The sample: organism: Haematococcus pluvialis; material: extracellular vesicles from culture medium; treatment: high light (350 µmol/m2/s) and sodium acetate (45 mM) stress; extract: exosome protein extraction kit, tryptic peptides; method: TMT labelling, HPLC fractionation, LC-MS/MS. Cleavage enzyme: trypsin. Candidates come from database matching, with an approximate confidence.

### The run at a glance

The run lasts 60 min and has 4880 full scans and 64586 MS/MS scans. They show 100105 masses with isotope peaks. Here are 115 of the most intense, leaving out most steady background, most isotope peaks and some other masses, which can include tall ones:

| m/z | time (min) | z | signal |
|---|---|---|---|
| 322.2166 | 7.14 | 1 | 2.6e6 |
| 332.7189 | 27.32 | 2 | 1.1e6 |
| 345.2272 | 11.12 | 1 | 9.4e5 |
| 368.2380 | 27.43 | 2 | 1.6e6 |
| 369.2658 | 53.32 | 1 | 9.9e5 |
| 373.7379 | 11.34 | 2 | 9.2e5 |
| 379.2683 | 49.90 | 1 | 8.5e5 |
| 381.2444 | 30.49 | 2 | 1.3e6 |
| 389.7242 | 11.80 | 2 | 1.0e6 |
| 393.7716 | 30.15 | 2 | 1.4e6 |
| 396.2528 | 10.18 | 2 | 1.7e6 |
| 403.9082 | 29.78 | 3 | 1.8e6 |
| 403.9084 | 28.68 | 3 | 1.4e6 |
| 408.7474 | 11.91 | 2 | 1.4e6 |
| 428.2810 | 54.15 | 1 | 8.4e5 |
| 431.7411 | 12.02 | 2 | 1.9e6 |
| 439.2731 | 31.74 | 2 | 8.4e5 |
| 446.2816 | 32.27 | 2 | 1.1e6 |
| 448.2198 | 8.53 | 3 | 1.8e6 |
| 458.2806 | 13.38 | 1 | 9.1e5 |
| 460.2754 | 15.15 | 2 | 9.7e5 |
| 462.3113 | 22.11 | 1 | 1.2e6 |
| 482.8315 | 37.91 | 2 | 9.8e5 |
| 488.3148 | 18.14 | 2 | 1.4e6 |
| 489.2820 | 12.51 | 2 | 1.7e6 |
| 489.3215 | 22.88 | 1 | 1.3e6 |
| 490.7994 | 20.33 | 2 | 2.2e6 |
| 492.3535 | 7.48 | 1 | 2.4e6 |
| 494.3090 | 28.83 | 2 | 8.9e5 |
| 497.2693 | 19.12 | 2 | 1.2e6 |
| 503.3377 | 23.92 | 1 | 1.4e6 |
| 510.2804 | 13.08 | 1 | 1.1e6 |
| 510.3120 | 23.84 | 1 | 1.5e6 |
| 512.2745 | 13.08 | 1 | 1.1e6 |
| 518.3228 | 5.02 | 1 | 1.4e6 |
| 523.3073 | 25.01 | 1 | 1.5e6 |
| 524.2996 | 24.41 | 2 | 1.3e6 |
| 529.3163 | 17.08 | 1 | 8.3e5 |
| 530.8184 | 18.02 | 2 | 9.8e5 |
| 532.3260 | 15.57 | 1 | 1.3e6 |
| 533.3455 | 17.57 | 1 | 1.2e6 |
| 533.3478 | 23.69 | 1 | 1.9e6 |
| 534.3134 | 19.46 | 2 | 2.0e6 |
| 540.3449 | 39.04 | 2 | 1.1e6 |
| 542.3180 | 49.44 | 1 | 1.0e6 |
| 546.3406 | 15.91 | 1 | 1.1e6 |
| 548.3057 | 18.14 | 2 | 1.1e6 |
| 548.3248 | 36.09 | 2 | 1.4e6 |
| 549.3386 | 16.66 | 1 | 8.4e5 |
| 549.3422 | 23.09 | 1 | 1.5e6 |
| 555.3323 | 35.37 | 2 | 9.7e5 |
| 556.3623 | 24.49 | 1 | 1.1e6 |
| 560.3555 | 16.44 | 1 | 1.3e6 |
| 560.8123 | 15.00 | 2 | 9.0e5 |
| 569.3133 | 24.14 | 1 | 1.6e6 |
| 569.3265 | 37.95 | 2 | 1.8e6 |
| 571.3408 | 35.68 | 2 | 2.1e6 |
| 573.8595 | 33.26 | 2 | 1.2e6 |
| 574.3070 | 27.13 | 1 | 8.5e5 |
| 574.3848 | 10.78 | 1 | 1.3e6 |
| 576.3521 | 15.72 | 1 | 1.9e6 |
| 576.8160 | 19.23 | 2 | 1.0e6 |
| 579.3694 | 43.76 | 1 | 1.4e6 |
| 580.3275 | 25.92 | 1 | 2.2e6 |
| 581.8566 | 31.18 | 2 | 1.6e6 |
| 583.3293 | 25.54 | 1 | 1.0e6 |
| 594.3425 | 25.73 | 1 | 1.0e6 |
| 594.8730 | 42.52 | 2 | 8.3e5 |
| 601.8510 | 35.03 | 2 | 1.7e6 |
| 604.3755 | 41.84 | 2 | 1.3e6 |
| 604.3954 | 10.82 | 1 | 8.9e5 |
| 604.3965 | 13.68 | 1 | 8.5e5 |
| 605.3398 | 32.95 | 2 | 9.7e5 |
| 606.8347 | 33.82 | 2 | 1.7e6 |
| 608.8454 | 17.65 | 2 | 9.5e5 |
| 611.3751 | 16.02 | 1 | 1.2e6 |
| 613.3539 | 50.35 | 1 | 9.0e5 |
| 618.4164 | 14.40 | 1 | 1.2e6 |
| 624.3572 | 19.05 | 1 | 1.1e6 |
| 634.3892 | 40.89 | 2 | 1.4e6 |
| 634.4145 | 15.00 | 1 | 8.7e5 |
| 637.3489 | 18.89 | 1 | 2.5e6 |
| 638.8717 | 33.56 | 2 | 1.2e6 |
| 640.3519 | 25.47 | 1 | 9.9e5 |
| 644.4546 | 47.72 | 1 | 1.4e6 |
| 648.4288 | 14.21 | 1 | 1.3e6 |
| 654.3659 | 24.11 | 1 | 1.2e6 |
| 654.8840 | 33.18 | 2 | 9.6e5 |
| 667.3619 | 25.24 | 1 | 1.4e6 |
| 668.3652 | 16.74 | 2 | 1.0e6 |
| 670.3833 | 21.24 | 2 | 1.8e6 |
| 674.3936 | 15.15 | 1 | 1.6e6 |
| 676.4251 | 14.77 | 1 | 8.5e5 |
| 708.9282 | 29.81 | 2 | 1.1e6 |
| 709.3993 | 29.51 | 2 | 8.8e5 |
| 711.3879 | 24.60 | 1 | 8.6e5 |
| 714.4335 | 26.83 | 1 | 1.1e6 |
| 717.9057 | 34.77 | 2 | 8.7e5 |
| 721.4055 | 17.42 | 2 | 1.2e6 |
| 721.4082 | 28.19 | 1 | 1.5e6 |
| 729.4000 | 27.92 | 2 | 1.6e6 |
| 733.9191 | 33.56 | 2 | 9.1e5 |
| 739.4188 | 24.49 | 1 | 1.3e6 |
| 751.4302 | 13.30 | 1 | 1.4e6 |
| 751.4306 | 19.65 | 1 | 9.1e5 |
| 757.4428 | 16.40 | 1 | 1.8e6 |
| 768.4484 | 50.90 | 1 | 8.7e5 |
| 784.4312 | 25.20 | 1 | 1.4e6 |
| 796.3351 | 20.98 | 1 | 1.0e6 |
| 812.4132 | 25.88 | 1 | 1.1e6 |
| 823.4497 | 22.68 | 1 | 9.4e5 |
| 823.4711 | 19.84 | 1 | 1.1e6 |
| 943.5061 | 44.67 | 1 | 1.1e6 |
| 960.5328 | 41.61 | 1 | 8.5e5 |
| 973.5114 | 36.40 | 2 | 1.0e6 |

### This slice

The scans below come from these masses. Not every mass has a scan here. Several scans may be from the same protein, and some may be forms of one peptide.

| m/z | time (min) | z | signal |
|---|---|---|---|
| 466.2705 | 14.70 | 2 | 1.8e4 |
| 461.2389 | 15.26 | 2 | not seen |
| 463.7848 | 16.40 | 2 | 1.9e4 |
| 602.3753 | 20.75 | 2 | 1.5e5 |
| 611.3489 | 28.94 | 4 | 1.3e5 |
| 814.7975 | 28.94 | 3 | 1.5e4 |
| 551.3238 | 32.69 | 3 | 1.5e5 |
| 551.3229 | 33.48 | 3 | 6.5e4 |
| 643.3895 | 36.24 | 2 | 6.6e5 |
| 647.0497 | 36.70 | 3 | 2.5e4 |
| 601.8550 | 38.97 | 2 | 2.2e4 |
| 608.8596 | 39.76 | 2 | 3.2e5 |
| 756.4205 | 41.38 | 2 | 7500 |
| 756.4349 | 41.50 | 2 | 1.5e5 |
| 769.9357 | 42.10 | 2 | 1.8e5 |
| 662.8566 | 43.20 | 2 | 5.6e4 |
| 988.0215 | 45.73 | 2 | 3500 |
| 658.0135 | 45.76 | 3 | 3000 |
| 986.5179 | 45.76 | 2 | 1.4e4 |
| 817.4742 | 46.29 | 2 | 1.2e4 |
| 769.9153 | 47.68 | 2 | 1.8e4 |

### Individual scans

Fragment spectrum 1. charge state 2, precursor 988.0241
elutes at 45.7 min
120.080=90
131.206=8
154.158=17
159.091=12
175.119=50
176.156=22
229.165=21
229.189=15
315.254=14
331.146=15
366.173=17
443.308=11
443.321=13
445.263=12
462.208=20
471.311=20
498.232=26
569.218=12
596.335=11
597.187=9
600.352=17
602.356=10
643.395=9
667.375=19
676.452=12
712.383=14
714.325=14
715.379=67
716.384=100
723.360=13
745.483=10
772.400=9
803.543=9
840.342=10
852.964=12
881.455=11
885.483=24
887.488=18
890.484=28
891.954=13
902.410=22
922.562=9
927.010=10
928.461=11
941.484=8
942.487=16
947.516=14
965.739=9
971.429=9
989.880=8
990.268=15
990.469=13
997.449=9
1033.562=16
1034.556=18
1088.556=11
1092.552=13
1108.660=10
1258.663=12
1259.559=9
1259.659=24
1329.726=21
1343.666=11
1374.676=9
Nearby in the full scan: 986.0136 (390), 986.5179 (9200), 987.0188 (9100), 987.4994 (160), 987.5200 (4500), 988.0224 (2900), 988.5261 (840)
Sequence: [+229.1629]-LQEDGLFPLSQNPER isolated at M+3 (0.99)
Protein: Small ribosomal subunit protein uS3c (rps3, A0A0S2ICY2, Haematococcus lacustris)
What each peak is: 120.080 F immonium, 175.119 y1, 315.254 a1, 471.311 b2, 498.232 y4-NH3, 600.352 b3, 715.379 b4, 716.384 b4 iso1, 772.400 b5, 885.483 b6, 1329.726 b10

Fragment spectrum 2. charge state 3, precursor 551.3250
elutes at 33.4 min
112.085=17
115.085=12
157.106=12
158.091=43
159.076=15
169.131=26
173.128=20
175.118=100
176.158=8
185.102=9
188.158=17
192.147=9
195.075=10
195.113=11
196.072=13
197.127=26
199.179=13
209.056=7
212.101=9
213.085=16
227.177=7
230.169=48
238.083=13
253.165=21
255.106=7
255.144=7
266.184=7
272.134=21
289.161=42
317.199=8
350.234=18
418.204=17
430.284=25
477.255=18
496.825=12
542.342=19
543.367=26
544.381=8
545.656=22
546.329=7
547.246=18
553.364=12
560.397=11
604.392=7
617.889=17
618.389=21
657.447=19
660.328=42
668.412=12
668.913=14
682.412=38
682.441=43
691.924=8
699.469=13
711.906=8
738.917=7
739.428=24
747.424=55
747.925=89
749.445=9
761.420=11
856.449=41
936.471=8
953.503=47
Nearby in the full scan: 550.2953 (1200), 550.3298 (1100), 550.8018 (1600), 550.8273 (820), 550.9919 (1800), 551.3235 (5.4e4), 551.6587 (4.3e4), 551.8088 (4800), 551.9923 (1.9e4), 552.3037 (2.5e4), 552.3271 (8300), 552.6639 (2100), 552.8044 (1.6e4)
Sequence: [+229.1629]-SLIRPPVLEENR (0.99)
Protein: Small ribosomal subunit protein uS3c (rps3, A0A0S2ICY2, Haematococcus lacustris)
What each peak is: 112.085 R-NH3 immonium, 158.091 y1-NH3, 169.131 PV-CO internal, 175.118 y1, 195.113 PP internal, 197.127 PV internal, 230.169 whole tag, 272.134 y2-NH3, 289.161 y2, 317.199 b1, 350.234 b4++, 418.204 y3, 430.284 b2, 477.255 y8++, 496.825 b7++, 543.367 b3, 545.656 prec-NH3+++, 547.246 y4, 553.364 b8++, 617.889 b9++, 618.389 b9++ iso1, 660.328 y5, 682.412 b10++, 682.441 b4-NH3, 699.469 b4, 739.428 b11++, 856.449 y7, 936.471 y8-NH3, 953.503 y8

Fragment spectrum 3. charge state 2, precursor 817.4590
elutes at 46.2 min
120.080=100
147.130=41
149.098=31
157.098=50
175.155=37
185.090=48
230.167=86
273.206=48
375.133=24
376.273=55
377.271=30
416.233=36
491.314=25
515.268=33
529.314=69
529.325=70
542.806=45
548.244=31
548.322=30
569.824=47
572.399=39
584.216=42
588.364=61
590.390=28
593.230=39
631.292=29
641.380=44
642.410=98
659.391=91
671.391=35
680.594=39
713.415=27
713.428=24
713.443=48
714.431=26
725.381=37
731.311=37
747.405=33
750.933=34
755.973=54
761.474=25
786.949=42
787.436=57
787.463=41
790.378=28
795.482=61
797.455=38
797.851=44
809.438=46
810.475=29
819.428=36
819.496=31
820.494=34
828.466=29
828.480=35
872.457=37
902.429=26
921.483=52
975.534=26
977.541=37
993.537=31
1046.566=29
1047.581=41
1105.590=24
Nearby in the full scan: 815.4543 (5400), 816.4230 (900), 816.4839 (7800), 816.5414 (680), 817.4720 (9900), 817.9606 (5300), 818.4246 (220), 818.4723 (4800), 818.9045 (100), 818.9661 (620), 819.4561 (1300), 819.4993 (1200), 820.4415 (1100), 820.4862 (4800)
Sequence: [+229.1629]-DAIIADFAPDK[+229.1629] (0.99)
Protein: peptidylprolyl isomerase (HaLaN_23645, A0A6A0A2E7, Haematococcus lacustris)
What each peak is: 120.080 F immonium, 376.273 y1, 416.233 b2, 529.314 b3, 588.364 y3, 641.380 y4-H2O, 642.410 b4, 659.391 y4, 713.443 b5, 828.466 b6, 921.483 y6, 975.534 b7, 1046.566 b8, 1105.590 y8

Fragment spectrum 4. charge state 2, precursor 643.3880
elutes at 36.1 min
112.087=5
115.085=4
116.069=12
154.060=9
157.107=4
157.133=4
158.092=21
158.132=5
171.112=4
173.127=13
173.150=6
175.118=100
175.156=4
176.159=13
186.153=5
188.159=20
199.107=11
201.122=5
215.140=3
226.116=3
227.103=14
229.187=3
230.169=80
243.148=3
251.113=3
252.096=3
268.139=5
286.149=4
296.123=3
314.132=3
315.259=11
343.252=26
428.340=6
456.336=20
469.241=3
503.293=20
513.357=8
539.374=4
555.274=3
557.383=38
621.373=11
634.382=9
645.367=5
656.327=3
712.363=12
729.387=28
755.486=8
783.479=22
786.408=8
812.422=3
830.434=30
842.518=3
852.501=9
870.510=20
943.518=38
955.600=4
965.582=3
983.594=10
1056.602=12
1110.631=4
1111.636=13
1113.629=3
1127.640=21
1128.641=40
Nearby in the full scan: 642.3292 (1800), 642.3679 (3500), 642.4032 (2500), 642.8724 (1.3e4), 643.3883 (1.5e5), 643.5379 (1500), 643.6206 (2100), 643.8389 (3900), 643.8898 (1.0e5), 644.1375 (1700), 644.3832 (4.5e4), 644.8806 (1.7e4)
Sequence: [+229.1629]-LITPESLQR (0.99)
Protein: 40S ribosomal protein S6 (HaLaN_03704, A0A699YF40, Haematococcus lacustris)
What each peak is: 112.087 R-NH3 immonium, 157.107 y1-H2O, 158.092 y1-NH3, 171.112 TP-CO internal, 173.127 SL-CO internal, 175.118 y1, 199.107 TP internal, 201.122 SL internal, 215.140 IT internal, 227.103 PE internal, 230.169 whole tag, 286.149 y2-NH3, 296.123 PES-H2O internal, 314.132 PES internal, 315.259 a1, 343.252 b1, 428.340 a2, 456.336 b2, 503.293 y4, 539.374 b3-H2O, 555.274 PESLQ internal, 557.383 b3, 634.382 prec-H2O++, 712.363 y6-NH3, 729.387 y6, 755.486 a5, 783.479 b5, 812.422 y7-H2O, 830.434 y7, 842.518 a6, 852.501 b6-H2O, 870.510 b6, 943.518 y8, 955.600 a7, 965.582 b7-H2O, 983.594 b7

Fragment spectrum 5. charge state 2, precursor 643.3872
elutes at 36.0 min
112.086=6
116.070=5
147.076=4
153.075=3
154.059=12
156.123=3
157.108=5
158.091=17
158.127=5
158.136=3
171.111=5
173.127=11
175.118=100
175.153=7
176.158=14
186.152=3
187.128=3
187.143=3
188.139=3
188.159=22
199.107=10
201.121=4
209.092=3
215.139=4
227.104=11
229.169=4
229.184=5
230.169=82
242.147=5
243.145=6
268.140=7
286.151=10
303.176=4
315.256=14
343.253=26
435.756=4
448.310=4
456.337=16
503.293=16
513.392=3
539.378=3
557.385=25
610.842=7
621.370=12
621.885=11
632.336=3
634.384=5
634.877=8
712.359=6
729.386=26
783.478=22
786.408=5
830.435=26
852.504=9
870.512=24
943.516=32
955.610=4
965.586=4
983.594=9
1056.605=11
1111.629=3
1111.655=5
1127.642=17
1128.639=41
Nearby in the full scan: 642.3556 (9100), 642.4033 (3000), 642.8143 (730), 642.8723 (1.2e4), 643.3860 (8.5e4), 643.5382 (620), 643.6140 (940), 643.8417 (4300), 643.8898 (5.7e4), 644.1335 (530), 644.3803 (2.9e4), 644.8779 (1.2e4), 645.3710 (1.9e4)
The same precursor as scan 4 and at about the same time. The peaks in common include scan 4's b5, b6, b7, y1, y4, y6, y7 and y8.
Sequence: [+229.1629]-LITPESLQR (0.99)
Protein: 40S ribosomal protein S6 (HaLaN_03704, A0A699YF40, Haematococcus lacustris)
What each peak is: 112.086 R-NH3 immonium, 157.108 y1-H2O, 158.091 y1-NH3, 171.111 TP-CO internal, 173.127 SL-CO internal, 175.118 y1, 187.143 IT-CO internal, 199.107 TP internal, 201.121 SL internal, 209.092 PE-H2O internal, 215.139 IT internal, 227.104 PE internal, 230.169 whole tag, 242.147 LQ internal, 243.145 y4-H2O++, 286.151 y2-NH3, 303.176 y2, 315.256 a1, 343.253 b1, 456.337 b2, 503.293 y4, 539.378 b3-H2O, 557.385 b3, 632.336 y5, 634.384 prec-H2O++, 634.877 prec-NH3++, 712.359 y6-NH3, 729.386 y6, 783.478 b5, 830.435 y7, 852.504 b6-H2O, 870.512 b6, 943.516 y8, 965.586 b7-H2O, 983.594 b7, 1111.655 b8

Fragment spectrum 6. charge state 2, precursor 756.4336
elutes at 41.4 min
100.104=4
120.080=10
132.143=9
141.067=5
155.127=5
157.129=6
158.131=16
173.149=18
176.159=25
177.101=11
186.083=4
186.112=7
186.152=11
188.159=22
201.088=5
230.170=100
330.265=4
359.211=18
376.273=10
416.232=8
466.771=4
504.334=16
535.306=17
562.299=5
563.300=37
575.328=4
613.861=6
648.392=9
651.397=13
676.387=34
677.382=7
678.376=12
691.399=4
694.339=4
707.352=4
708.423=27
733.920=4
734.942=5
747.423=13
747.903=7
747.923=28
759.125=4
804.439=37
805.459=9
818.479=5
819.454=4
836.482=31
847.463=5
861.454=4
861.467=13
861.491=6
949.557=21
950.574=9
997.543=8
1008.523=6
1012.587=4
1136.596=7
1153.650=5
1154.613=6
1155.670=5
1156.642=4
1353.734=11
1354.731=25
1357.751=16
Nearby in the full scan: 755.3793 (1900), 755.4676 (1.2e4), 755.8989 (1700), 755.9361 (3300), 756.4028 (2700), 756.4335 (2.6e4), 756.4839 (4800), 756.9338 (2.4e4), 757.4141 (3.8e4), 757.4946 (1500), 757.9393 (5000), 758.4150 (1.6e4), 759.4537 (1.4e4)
Sequence: [+229.1629]-EGFIQGFQK[+229.1629] (0.99)
Protein: Small ribosomal subunit protein uS8c (rps8, A0A0S2IDX6, Haematococcus lacustris)
What each peak is: 120.080 F immonium, 230.170 whole tag, 359.211 b1, 376.273 y1, 416.232 b2, 466.771 y6-NH3++, 504.334 y2, 535.306 a3, 563.300 b3, 648.392 a4, 651.397 y3, 676.387 b4, 691.399 y4-NH3, 708.423 y4, 747.423 prec-H2O++, 747.923 prec-NH3++, 804.439 b5, 819.454 y5-NH3, 836.482 y5, 861.467 b6, 949.557 y6, 1008.523 b7, 1136.596 b8, 1153.650 y8

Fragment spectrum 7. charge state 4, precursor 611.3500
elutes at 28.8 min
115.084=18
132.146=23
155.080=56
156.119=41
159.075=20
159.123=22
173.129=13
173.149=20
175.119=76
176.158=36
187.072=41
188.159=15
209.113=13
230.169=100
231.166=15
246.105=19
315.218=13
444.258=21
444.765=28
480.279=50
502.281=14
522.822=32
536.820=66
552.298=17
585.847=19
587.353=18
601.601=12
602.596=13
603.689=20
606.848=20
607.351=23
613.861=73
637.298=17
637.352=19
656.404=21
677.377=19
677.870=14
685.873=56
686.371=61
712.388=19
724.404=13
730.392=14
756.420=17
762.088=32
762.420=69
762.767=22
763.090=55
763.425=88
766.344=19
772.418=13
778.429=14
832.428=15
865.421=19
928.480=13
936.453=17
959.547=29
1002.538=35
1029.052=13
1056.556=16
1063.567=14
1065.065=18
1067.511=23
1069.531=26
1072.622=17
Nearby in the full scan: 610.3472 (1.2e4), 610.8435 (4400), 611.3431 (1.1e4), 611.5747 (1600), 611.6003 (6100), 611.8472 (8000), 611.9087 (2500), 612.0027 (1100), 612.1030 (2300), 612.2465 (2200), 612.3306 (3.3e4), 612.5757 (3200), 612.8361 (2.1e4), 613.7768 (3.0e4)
Sequence: [+229.1629]-K[+229.1629]GEGELPGLTDEEK[+229.1629]PR (0.99)
Protein: 40S ribosomal protein S6 (HaLaN_03704, A0A699YF40, Haematococcus lacustris)
What each peak is: 175.119 y1, 230.169 whole tag, 315.218 y3++, 444.258 y5++, 480.279 b5++, 536.820 b6++, 552.298 y7++, 606.848 prec-H2O++++, 613.861 b8++, 637.352 y9++, 685.873 y10++, 686.371 y10++ iso1, 724.404 b14+++, 778.429 b11++, 928.480 y15++, 959.547 b5, 1002.538 y6, 1072.622 b6

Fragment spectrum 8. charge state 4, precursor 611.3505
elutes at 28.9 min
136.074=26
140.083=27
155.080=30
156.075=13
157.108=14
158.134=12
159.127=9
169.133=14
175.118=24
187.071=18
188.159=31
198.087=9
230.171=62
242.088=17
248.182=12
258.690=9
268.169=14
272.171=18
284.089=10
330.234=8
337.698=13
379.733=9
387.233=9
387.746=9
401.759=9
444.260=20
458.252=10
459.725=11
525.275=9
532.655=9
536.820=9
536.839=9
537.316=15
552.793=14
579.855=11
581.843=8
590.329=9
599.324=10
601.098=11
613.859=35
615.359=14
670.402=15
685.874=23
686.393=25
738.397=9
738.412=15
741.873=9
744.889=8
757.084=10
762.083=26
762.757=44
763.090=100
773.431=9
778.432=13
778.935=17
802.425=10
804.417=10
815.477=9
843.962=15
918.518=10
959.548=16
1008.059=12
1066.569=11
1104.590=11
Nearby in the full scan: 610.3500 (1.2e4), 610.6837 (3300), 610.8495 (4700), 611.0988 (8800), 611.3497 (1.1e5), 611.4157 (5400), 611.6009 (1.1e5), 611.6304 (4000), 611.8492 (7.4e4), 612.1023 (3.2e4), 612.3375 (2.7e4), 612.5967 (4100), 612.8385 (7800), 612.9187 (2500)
The same precursor as scan 7 and at about the same time. Shared peaks include scan 7's b5, b6++, b8++, b11++, y1, y5++ and y10++.
Sequence: [+229.1629]-K[+229.1629]GEGELPGLTDEEK[+229.1629]PR (0.99)
Protein: 40S ribosomal protein S6 (HaLaN_03704, A0A699YF40, Haematococcus lacustris)
What each peak is: 157.108 y1-H2O, 175.118 y1, 230.171 whole tag, 272.171 y2, 379.733 y4++, 444.260 y5++, 536.820 b6++, 613.859 b8++, 670.402 b9++, 685.874 y10++, 778.432 b11++, 778.935 b11++ iso1, 959.548 b5

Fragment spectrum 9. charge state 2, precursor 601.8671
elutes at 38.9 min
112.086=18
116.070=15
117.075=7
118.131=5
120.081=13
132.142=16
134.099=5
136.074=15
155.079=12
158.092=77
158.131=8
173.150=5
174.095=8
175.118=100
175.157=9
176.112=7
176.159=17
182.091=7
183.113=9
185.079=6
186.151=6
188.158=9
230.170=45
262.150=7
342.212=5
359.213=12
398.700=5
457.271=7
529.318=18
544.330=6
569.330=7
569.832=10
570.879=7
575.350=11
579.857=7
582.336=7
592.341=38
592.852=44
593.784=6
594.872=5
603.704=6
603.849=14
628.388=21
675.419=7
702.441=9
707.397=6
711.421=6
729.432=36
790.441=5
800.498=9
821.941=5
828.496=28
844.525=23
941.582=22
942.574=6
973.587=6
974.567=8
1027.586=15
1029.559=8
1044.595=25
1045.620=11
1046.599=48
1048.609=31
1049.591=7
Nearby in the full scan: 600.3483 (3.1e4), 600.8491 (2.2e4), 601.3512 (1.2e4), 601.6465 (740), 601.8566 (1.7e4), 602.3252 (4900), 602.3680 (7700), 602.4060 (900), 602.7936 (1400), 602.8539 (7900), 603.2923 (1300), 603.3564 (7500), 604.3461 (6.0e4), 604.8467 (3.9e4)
Sequence: [+229.1629]-EGLVTVLSR (0.99)
Protein: Uncharacterized protein (HaLaN_15995, A0A699ZHZ5, Haematococcus lacustris)
What each peak is: 112.086 R-NH3 immonium, 158.092 y1-NH3, 175.118 y1, 230.170 whole tag, 262.150 y2, 359.213 b1, 457.271 y4-NH3, 529.318 b3, 575.350 y5, 628.388 b4, 711.421 b5-H2O, 729.432 b5, 828.496 b6, 844.525 y8, 941.582 b7

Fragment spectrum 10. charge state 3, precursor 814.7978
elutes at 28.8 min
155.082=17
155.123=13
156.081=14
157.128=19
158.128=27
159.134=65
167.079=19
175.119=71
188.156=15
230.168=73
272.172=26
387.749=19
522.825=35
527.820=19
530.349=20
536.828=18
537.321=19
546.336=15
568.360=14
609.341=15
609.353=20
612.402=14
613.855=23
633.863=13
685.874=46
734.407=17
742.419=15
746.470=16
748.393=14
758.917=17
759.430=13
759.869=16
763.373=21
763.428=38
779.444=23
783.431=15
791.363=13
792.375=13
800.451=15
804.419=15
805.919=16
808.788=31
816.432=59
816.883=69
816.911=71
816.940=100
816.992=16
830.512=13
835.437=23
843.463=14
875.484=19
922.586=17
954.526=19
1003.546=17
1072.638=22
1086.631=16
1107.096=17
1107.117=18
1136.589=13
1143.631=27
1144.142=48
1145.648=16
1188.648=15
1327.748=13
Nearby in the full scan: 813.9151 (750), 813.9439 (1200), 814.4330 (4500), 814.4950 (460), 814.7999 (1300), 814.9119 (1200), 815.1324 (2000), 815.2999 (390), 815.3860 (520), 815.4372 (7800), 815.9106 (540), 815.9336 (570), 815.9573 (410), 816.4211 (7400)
The same neutral mass as scan 7, at another charge and at about the same time. Recurring here: scan 7's b6, b6++, b8++, y1 and y10++.
Sequence: [+229.1629]-K[+229.1629]GEGELPGLTDEEK[+229.1629]PR (0.90)
Protein: 40S ribosomal protein S6 (HaLaN_03704, A0A699YF40, Haematococcus lacustris)
What each peak is: 175.119 y1, 230.168 whole tag, 272.172 y2, 527.820 b6-H2O++, 536.828 b6++, 612.402 y3-NH3, 613.855 b8++, 685.874 y10++, 742.419 y11++, 808.788 prec-H2O+++, 830.512 b4, 835.437 y13++, 1072.638 b6

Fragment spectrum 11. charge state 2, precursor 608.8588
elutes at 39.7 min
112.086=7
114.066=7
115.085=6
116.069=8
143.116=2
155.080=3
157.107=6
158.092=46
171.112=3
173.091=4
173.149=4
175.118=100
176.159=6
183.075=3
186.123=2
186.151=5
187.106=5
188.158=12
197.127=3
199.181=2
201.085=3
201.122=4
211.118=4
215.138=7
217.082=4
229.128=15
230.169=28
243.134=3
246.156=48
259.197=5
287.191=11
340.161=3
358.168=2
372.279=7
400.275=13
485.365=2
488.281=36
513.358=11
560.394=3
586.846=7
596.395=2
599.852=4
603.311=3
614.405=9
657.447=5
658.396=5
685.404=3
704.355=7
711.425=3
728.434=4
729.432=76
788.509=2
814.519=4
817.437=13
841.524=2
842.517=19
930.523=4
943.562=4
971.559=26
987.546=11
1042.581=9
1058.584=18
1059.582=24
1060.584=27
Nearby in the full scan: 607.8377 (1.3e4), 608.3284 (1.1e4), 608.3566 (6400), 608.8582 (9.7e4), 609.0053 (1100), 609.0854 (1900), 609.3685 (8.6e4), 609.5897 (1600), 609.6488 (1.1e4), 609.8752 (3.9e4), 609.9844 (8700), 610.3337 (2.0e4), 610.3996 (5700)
Sequence: [+229.1629]-GILTDIEAR (0.99)
Protein: Small ribosomal subunit protein uS8c (rps8, A0A0S2IDX6, Haematococcus lacustris)
What each peak is: 112.086 R-NH3 immonium, 157.107 y1-H2O, 158.092 y1-NH3, 173.091 EA-CO internal, 175.118 y1, 183.075 EA-H2O internal, 197.127 LT-H2O internal, 201.085 EA internal, 215.138 LT internal, 217.082 TD internal, 229.128 y2-NH3, 230.169 whole tag, 243.134 IE internal, 246.156 y2, 259.197 a1, 287.191 b1, 358.168 y3-NH3, 372.279 a2, 400.275 b2, 485.365 a3, 488.281 y4, 513.358 b3, 596.395 b4-H2O, 599.852 prec-H2O++, 603.311 y5, 614.405 b4, 704.355 y6, 711.425 b5-H2O, 729.432 b5, 814.519 a6, 817.437 y7, 842.517 b6, 930.523 y8, 943.562 a7, 971.559 b7

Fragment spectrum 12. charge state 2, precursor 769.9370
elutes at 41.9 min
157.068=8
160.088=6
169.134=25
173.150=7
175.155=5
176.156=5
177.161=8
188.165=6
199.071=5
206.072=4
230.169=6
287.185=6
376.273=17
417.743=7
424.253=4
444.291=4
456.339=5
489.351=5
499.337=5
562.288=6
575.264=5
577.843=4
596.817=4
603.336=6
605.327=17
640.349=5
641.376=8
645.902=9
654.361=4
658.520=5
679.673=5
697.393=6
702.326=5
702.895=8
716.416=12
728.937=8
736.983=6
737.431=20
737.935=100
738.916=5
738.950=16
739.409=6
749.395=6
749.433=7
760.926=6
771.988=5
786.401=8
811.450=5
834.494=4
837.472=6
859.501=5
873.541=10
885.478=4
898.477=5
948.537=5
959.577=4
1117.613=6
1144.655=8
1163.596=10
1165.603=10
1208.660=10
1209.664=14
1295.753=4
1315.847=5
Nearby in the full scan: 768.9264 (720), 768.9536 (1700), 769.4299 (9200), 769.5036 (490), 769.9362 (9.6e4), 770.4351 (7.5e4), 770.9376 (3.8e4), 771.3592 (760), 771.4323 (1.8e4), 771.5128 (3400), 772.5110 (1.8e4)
Sequence: [+229.1629]-TPVNLFM[+15.9949]DK[+229.1629] (0.90)
Protein: Small ribosomal subunit protein uS3c (rps3, A0A0S2ICY2, Haematococcus lacustris)
What each peak is: 230.169 whole tag, 376.273 y1, 499.337 a3, 641.376 b4, 737.431 b5-NH3, 737.935 prec-CH4SO++, 760.926 prec-H2O++, 898.477 y5, 1144.655 y8-CH4SO, 1163.596 b8, 1208.660 y8, 1209.664 y8 iso1

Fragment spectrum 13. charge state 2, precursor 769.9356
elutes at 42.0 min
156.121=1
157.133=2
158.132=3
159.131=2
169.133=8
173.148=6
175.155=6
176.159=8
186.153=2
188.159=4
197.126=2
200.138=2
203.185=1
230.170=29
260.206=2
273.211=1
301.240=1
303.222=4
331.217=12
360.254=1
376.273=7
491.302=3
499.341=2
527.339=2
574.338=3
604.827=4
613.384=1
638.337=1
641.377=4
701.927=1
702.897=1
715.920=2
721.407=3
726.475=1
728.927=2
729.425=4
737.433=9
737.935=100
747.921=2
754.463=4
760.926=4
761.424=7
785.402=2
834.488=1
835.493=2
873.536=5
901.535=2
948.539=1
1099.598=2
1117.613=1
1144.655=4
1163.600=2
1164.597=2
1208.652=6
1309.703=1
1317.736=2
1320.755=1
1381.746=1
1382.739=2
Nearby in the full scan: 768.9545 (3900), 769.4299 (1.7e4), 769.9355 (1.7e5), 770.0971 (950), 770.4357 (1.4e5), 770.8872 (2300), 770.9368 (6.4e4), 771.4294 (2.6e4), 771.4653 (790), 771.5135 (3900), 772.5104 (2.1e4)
Same precursor as scan 12 and at about the same time. Shared peaks include scan 12's b4, b8, y1 and y8.
Sequence: [+229.1629]-TPVNLFM[+15.9949]DK[+229.1629] (0.99)
Protein: Small ribosomal subunit protein uS3c (rps3, A0A0S2ICY2, Haematococcus lacustris)
What each peak is: 230.170 whole tag, 303.222 a1, 331.217 b1, 376.273 y1, 491.302 y2, 499.341 a3, 527.339 b3, 574.338 y3-CH4SO, 604.827 y8++, 613.384 a4, 638.337 y3, 641.377 b4, 721.407 y4-CH4SO, 737.433 b5-NH3, 737.935 prec-CH4SO++, 754.463 b5, 760.926 prec-H2O++, 761.424 prec-NH3++, 785.402 y4, 834.488 y5-CH4SO, 873.536 a6, 901.535 b6, 948.539 y6-CH4SO, 1099.598 b8-CH4SO, 1144.655 y8-CH4SO, 1163.600 b8, 1164.597 b8 iso1, 1208.652 y8

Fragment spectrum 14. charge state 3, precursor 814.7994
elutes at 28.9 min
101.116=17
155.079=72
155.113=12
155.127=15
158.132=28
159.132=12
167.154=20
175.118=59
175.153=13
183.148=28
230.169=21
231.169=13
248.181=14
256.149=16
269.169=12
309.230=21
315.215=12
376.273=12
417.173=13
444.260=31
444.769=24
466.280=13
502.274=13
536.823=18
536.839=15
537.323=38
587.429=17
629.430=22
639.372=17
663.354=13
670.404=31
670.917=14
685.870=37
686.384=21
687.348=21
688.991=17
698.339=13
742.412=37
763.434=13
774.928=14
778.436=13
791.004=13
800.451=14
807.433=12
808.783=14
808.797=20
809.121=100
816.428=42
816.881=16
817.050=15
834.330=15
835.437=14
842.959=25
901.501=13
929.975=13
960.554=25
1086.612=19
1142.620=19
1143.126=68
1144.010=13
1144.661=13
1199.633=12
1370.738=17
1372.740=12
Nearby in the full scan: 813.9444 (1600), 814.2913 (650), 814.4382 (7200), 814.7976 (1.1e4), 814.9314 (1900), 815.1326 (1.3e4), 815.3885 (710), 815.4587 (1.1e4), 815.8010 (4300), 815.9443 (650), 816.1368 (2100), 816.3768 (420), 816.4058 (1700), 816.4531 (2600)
Same neutral mass as scan 8, at another charge and at about the same time. The peaks in common include scan 8's b6++, b9++, b11++, y1, y5++ and y10++.
Sequence: [+229.1629]-K[+229.1629]GEGELPGLTDEEK[+229.1629]PR (0.99)
Protein: 40S ribosomal protein S6 (HaLaN_03704, A0A699YF40, Haematococcus lacustris)
What each peak is: 175.118 y1, 230.169 whole tag, 315.215 y3++, 444.260 y5++, 536.823 b6++, 587.429 b1, 629.430 y3, 670.404 b9++, 685.870 y10++, 742.412 y11++, 778.436 b11++, 808.797 prec-H2O+++, 809.121 prec-NH3+++, 835.437 y13++, 842.959 b12++, 1199.633 y8-NH3, 1370.738 y10

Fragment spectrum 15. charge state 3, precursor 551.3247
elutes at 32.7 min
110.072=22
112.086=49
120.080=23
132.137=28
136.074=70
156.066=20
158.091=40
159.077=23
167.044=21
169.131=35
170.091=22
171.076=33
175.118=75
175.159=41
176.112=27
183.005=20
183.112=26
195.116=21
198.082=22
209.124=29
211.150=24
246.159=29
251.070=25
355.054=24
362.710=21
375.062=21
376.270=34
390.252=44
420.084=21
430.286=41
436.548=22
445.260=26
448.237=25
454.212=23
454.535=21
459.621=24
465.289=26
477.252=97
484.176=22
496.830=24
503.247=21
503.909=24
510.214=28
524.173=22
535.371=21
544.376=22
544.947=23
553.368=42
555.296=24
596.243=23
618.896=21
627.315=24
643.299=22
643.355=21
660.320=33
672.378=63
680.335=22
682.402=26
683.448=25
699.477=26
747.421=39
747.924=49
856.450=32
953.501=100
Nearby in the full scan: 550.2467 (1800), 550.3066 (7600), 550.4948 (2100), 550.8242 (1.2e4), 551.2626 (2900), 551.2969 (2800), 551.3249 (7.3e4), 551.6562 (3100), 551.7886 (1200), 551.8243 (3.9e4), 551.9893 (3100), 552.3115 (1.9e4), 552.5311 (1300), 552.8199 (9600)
The same precursor as scan 2. Recurring here: that scan's b7++, b8++, b10++, y1, y5, y7, y8 and y8++.
Sequence: [+229.1629]-SLIRPPVLEENR (0.99)
Protein: Small ribosomal subunit protein uS3c (rps3, A0A0S2ICY2, Haematococcus lacustris)
What each peak is: 112.086 R-NH3 immonium, 158.091 y1-NH3, 175.118 y1, 390.252 b5-NH3++, 430.286 b2, 477.252 y8++, 496.830 b7++, 553.368 b8++, 555.296 y9++, 643.299 y5-NH3, 660.320 y5, 682.402 b10++, 699.477 b4, 856.450 y7, 953.501 y8

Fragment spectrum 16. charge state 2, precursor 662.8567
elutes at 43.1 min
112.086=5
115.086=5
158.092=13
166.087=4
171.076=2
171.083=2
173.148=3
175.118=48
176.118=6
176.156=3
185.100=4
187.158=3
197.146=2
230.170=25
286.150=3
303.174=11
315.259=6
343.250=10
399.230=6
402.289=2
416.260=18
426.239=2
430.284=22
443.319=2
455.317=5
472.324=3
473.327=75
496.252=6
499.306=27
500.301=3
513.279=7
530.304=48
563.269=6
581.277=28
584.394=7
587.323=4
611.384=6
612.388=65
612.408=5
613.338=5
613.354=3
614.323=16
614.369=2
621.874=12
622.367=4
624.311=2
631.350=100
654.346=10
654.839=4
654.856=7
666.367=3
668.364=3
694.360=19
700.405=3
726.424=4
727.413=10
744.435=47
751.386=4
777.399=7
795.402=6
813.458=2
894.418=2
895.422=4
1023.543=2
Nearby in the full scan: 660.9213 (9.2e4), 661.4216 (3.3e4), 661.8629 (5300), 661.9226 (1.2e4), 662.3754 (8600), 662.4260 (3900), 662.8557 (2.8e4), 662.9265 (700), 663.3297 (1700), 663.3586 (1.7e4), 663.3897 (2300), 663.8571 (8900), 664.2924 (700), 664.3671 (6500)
Sequence: [+229.1629]-ISC[+47.9847]ITNLQR (0.90)
Protein: Small ribosomal subunit protein uS8c (rps8, A0A0S2IDX6, Haematococcus lacustris)
What each peak is: 112.086 R-NH3 immonium, 158.092 y1-NH3, 175.118 y1, 230.170 whole tag, 286.150 y2-NH3, 303.174 y2, 315.259 a1, 343.250 b1, 399.230 y3-NH3, 402.289 a2, 416.260 y3, 430.284 b2, 513.279 y4-NH3, 530.304 y4, 563.269 b3-H2O, 581.277 b3, 613.338 y5-H2O, 614.323 y5-NH3, 631.350 y5, 654.346 prec-NH3++, 666.367 a4, 694.360 b4, 726.424 y6-H2O, 727.413 y6-NH3, 744.435 y6, 777.399 b5-H2O, 795.402 b5, 895.422 y7

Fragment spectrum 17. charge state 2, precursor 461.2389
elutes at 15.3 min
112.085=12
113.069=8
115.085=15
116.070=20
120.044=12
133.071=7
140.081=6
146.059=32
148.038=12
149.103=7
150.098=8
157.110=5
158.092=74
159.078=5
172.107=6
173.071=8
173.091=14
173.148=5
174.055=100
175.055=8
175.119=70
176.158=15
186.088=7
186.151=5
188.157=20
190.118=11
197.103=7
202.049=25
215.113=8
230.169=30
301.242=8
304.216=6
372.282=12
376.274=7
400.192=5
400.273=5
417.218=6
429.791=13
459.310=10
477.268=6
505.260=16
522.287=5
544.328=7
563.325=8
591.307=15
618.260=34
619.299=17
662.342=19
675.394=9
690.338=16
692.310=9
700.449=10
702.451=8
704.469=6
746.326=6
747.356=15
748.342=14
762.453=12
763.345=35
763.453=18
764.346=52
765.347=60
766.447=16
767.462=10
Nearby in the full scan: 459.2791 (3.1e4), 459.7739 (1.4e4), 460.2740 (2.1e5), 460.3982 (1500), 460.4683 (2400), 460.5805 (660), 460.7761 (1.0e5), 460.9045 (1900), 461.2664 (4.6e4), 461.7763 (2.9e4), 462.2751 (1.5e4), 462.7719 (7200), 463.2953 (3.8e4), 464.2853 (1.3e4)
Sequence: no reliable match

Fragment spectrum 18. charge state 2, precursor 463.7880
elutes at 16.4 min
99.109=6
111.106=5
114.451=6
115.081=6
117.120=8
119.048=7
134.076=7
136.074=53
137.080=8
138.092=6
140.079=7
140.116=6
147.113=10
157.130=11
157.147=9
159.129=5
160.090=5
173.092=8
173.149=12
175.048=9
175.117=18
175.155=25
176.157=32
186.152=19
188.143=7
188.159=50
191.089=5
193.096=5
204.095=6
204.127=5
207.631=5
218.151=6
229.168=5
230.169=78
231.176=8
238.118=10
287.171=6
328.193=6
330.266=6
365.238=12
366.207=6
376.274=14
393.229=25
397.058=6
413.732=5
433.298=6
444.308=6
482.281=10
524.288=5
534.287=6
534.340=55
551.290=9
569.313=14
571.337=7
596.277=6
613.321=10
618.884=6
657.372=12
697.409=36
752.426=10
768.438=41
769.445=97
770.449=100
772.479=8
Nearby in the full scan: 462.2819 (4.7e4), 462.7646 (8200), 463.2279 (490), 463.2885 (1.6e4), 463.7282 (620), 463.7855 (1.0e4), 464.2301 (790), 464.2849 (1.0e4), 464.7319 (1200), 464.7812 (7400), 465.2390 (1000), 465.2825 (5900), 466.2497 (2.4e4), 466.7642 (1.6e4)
Sequence: unidentified

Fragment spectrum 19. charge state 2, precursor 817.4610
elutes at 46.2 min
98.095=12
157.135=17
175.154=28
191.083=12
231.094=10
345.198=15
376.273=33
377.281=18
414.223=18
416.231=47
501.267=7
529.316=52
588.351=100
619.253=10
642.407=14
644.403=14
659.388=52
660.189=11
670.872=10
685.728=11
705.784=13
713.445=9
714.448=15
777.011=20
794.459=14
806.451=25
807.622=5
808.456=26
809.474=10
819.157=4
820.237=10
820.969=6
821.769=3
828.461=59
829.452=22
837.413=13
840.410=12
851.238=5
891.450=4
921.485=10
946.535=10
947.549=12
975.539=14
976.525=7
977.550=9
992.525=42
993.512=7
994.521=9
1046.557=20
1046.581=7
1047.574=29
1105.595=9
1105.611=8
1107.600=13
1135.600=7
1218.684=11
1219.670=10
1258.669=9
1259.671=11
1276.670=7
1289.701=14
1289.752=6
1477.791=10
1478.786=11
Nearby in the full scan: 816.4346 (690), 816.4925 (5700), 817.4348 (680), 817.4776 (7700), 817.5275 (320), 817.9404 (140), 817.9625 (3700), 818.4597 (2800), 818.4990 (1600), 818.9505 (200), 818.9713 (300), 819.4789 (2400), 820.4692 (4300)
The same precursor as scan 3 and at about the same time. Recurring here: scan 3's b6, b7, b8, y1, y3, y4, y6 and y8.
Sequence: [+229.1629]-DAIIADFAPDK[+229.1629] (0.99)
Protein: peptidylprolyl isomerase (HaLaN_23645, A0A6A0A2E7, Haematococcus lacustris)
What each peak is: 345.198 b1, 376.273 y1, 416.231 b2, 529.316 b3, 588.351 y3, 642.407 b4, 659.388 y4, 713.445 b5, 806.451 y5, 808.456 prec-H2O++, 828.461 b6, 921.485 y6, 975.539 b7, 992.525 y7, 1046.581 b8, 1105.611 y8, 1218.684 y9, 1258.669 b10, 1259.671 b10 iso1, 1289.752 y10

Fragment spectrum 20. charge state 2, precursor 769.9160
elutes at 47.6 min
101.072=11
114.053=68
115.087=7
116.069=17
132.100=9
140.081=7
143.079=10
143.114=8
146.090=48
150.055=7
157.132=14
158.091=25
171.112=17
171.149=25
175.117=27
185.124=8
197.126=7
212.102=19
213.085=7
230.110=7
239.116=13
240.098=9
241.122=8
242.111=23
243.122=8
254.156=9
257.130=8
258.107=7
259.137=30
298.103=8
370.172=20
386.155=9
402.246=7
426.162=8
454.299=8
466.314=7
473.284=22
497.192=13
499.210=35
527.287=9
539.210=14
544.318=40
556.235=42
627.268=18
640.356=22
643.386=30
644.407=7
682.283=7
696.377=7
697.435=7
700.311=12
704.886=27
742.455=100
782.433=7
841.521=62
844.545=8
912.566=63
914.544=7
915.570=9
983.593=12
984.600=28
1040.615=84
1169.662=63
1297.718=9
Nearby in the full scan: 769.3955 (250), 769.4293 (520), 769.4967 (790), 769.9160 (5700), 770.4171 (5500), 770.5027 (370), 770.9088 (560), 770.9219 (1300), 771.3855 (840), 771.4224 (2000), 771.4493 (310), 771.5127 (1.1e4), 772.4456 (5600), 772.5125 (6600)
Sequence: [+42.0106]-AQQEGAAVVVAALNR (0.99)
Protein: Prohibitin (HaLaN_05665, A0A699YM10, Haematococcus lacustris)
What each peak is: 101.072 Q immonium, 114.053 b1, 115.087 AA-CO internal, 143.079 AA internal, 158.091 y1-NH3, 171.112 AV internal, 175.117 y1, 240.098 QE-H2O internal, 242.111 b2, 258.107 QE internal, 370.172 b3, 402.246 y3, 473.284 y4, 499.210 b4, 527.287 y5-NH3, 539.210 b5-NH3, 544.318 y5, 556.235 b5, 627.268 b6, 640.356 y13-H2O++, 643.386 y6, 704.886 y14-NH3++, 742.455 y7, 841.521 y8, 912.566 y9, 983.593 y10, 1040.615 y11, 1169.662 y12, 1297.718 y13

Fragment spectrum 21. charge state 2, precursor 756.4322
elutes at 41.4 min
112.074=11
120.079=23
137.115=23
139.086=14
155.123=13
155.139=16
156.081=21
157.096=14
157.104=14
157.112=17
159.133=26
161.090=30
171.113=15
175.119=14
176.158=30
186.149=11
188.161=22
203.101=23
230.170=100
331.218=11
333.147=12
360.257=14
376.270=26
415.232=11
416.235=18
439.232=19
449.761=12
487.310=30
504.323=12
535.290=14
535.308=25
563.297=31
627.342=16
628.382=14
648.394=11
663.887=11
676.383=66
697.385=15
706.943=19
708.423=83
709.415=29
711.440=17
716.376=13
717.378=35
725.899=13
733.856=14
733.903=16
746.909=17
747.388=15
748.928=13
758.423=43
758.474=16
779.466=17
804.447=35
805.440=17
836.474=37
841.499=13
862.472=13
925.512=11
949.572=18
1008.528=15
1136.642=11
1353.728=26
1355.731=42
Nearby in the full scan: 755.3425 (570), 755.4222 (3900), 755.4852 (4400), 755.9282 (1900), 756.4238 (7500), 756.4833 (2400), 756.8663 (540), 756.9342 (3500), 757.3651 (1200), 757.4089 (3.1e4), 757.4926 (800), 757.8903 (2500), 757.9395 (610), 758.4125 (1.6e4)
Same precursor as scan 6 and at about the same time. Recurring here: scan 6's b4, b5, b7, y1, y2, y4, y5 and y6.
Sequence: [+229.1629]-EGFIQGFQK[+229.1629] (0.99)
Protein: Small ribosomal subunit protein uS8c (rps8, A0A0S2IDX6, Haematococcus lacustris)
What each peak is: 120.079 F immonium, 230.170 whole tag, 331.218 a1, 376.270 y1, 416.235 b2, 487.310 y2-NH3, 504.323 y2, 535.308 a3, 563.297 b3, 676.383 b4, 708.423 y4, 804.447 b5, 836.474 y5, 949.572 y6, 1008.528 b7, 1136.642 y8-NH3

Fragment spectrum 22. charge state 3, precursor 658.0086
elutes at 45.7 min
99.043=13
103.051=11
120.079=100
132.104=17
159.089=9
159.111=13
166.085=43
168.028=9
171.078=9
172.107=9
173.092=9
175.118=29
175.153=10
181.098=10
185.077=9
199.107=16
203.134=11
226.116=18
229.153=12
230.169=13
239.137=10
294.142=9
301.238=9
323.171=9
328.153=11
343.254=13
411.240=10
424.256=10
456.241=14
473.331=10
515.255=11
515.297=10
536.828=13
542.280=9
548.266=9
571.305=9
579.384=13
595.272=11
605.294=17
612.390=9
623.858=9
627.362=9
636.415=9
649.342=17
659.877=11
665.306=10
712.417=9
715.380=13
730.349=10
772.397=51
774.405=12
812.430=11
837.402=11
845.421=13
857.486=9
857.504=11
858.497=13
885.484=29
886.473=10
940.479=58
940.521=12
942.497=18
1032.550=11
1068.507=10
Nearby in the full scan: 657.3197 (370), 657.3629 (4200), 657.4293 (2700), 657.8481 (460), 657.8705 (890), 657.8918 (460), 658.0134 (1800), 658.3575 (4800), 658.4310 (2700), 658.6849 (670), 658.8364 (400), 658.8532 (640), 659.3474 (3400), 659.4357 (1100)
Sequence: [+229.1629]-LQEDGLFPLSQNPER (0.90)
Protein: Small ribosomal subunit protein uS3c (rps3, A0A0S2ICY2, Haematococcus lacustris)
What each peak is: 120.079 F immonium, 175.118 y1, 230.169 whole tag, 343.254 b1, 515.255 y4, 715.380 b4, 730.349 y6, 772.397 b5, 857.486 a6, 885.484 b6, 940.479 y8, 1032.550 b7

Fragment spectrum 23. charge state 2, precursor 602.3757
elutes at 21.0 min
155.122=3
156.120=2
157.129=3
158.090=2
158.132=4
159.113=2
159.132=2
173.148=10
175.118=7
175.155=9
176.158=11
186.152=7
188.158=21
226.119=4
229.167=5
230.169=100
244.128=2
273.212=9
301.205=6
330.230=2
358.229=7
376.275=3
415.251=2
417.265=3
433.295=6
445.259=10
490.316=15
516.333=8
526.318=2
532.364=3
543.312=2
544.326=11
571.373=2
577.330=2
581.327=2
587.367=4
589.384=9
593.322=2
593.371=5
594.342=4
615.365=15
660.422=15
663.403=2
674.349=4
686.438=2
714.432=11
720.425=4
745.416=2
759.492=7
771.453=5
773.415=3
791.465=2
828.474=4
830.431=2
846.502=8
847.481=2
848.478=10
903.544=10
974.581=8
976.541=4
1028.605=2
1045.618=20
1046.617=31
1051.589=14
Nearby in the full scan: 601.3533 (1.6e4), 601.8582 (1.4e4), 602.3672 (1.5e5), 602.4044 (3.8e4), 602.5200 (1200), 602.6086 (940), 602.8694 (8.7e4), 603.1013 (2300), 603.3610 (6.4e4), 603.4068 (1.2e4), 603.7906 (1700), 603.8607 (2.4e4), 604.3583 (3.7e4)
Sequence: [+229.1629]-AGSVAVGGK[+229.1629] (0.99)
Protein: ABC transporter, multidrug resistance associated protein (HaLaN_10099, A0A699YV28, Haematococcus lacustris)
What each peak is: 226.119 GSV-H2O internal, 230.169 whole tag, 244.128 GSV internal, 273.212 a1, 301.205 b1, 330.230 a2, 358.229 b2, 376.275 y1, 415.251 y7-NH3++, 417.265 a3, 433.295 y2, 445.259 b3, 490.316 y3, 516.333 a4, 526.318 b4-H2O, 544.326 b4, 571.373 y4-H2O, 587.367 a5, 589.384 y4, 593.371 prec-H2O++, 615.365 b5, 660.422 y5, 686.438 a6, 714.432 b6, 759.492 y6, 771.453 b7, 828.474 b8, 903.544 y8

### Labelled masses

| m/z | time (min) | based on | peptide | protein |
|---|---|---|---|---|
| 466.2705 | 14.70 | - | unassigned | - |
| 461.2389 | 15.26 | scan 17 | unassigned | - |
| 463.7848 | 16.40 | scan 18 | unassigned | - |
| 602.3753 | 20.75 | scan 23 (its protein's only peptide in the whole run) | [+229.1629]-AGSVAVGGK[+229.1629] | ABC transporter, multidrug resistance associated protein (A0A699YV28) (rests on one peptide) |
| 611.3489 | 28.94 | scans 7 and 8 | [+229.1629]-K[+229.1629]GEGELPGLTDEEK[+229.1629]PR | 40S ribosomal protein S6 (A0A699YF40) |
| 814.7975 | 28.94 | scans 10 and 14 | [+229.1629]-K[+229.1629]GEGELPGLTDEEK[+229.1629]PR | 40S ribosomal protein S6 (A0A699YF40) |
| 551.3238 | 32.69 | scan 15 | [+229.1629]-SLIRPPVLEENR | rps3 |
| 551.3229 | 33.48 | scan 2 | [+229.1629]-SLIRPPVLEENR | rps3 |
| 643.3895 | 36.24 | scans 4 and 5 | [+229.1629]-LITPESLQR | 40S ribosomal protein S6 (A0A699YF40) |
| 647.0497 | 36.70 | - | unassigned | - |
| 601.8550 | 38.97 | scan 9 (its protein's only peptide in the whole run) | [+229.1629]-EGLVTVLSR | Uncharacterized protein (A0A699ZHZ5) (rests on one peptide) |
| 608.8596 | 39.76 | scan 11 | [+229.1629]-GILTDIEAR | rps8 |
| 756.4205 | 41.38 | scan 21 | [+229.1629]-EGFIQGFQK[+229.1629] | rps8 |
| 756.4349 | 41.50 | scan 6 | [+229.1629]-EGFIQGFQK[+229.1629] | rps8 |
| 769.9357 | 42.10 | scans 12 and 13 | [+229.1629]-TPVNLFM[+15.9949]DK[+229.1629] | rps3 |
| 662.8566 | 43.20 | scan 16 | [+229.1629]-ISC[+47.9847]ITNLQR | rps8 |
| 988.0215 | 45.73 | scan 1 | [+229.1629]-LQEDGLFPLSQNPER isolated at M+3 | rps3 |
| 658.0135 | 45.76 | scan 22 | [+229.1629]-LQEDGLFPLSQNPER | rps3 |
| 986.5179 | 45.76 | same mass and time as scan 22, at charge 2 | [+229.1629]-LQEDGLFPLSQNPER | rps3 |
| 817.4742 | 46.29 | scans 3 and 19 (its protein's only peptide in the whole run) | [+229.1629]-DAIIADFAPDK[+229.1629] | peptidylprolyl isomerase (A0A6A0A2E7) (rests on one peptide) |
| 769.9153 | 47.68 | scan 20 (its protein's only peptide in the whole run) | [+42.0106]-AQQEGAAVVVAALNR | Prohibitin (A0A699YM10) (rests on one peptide) |

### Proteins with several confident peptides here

- Scans 1, 2, 12, 13, 15 and 22: 3 peptides of Small ribosomal subunit protein uS3c (rps3, A0A0S2ICY2, Haematococcus lacustris). These scans cover residues 563-577, 601-612 and 750-758 of its 921 residues.
- Scans 4, 5, 7, 8, 10 and 14: 2 peptides of 40S ribosomal protein S6 (HaLaN_03704, A0A699YF40, Haematococcus lacustris). These scans cover residues 111-126 and 175-183 of its 187 residues.
- Scans 6, 11, 16 and 21: 3 peptides of Small ribosomal subunit protein uS8c (rps8, A0A0S2IDX6, Haematococcus lacustris). These scans cover residues 50-58, 83-91 and 123-131 of its 144 residues.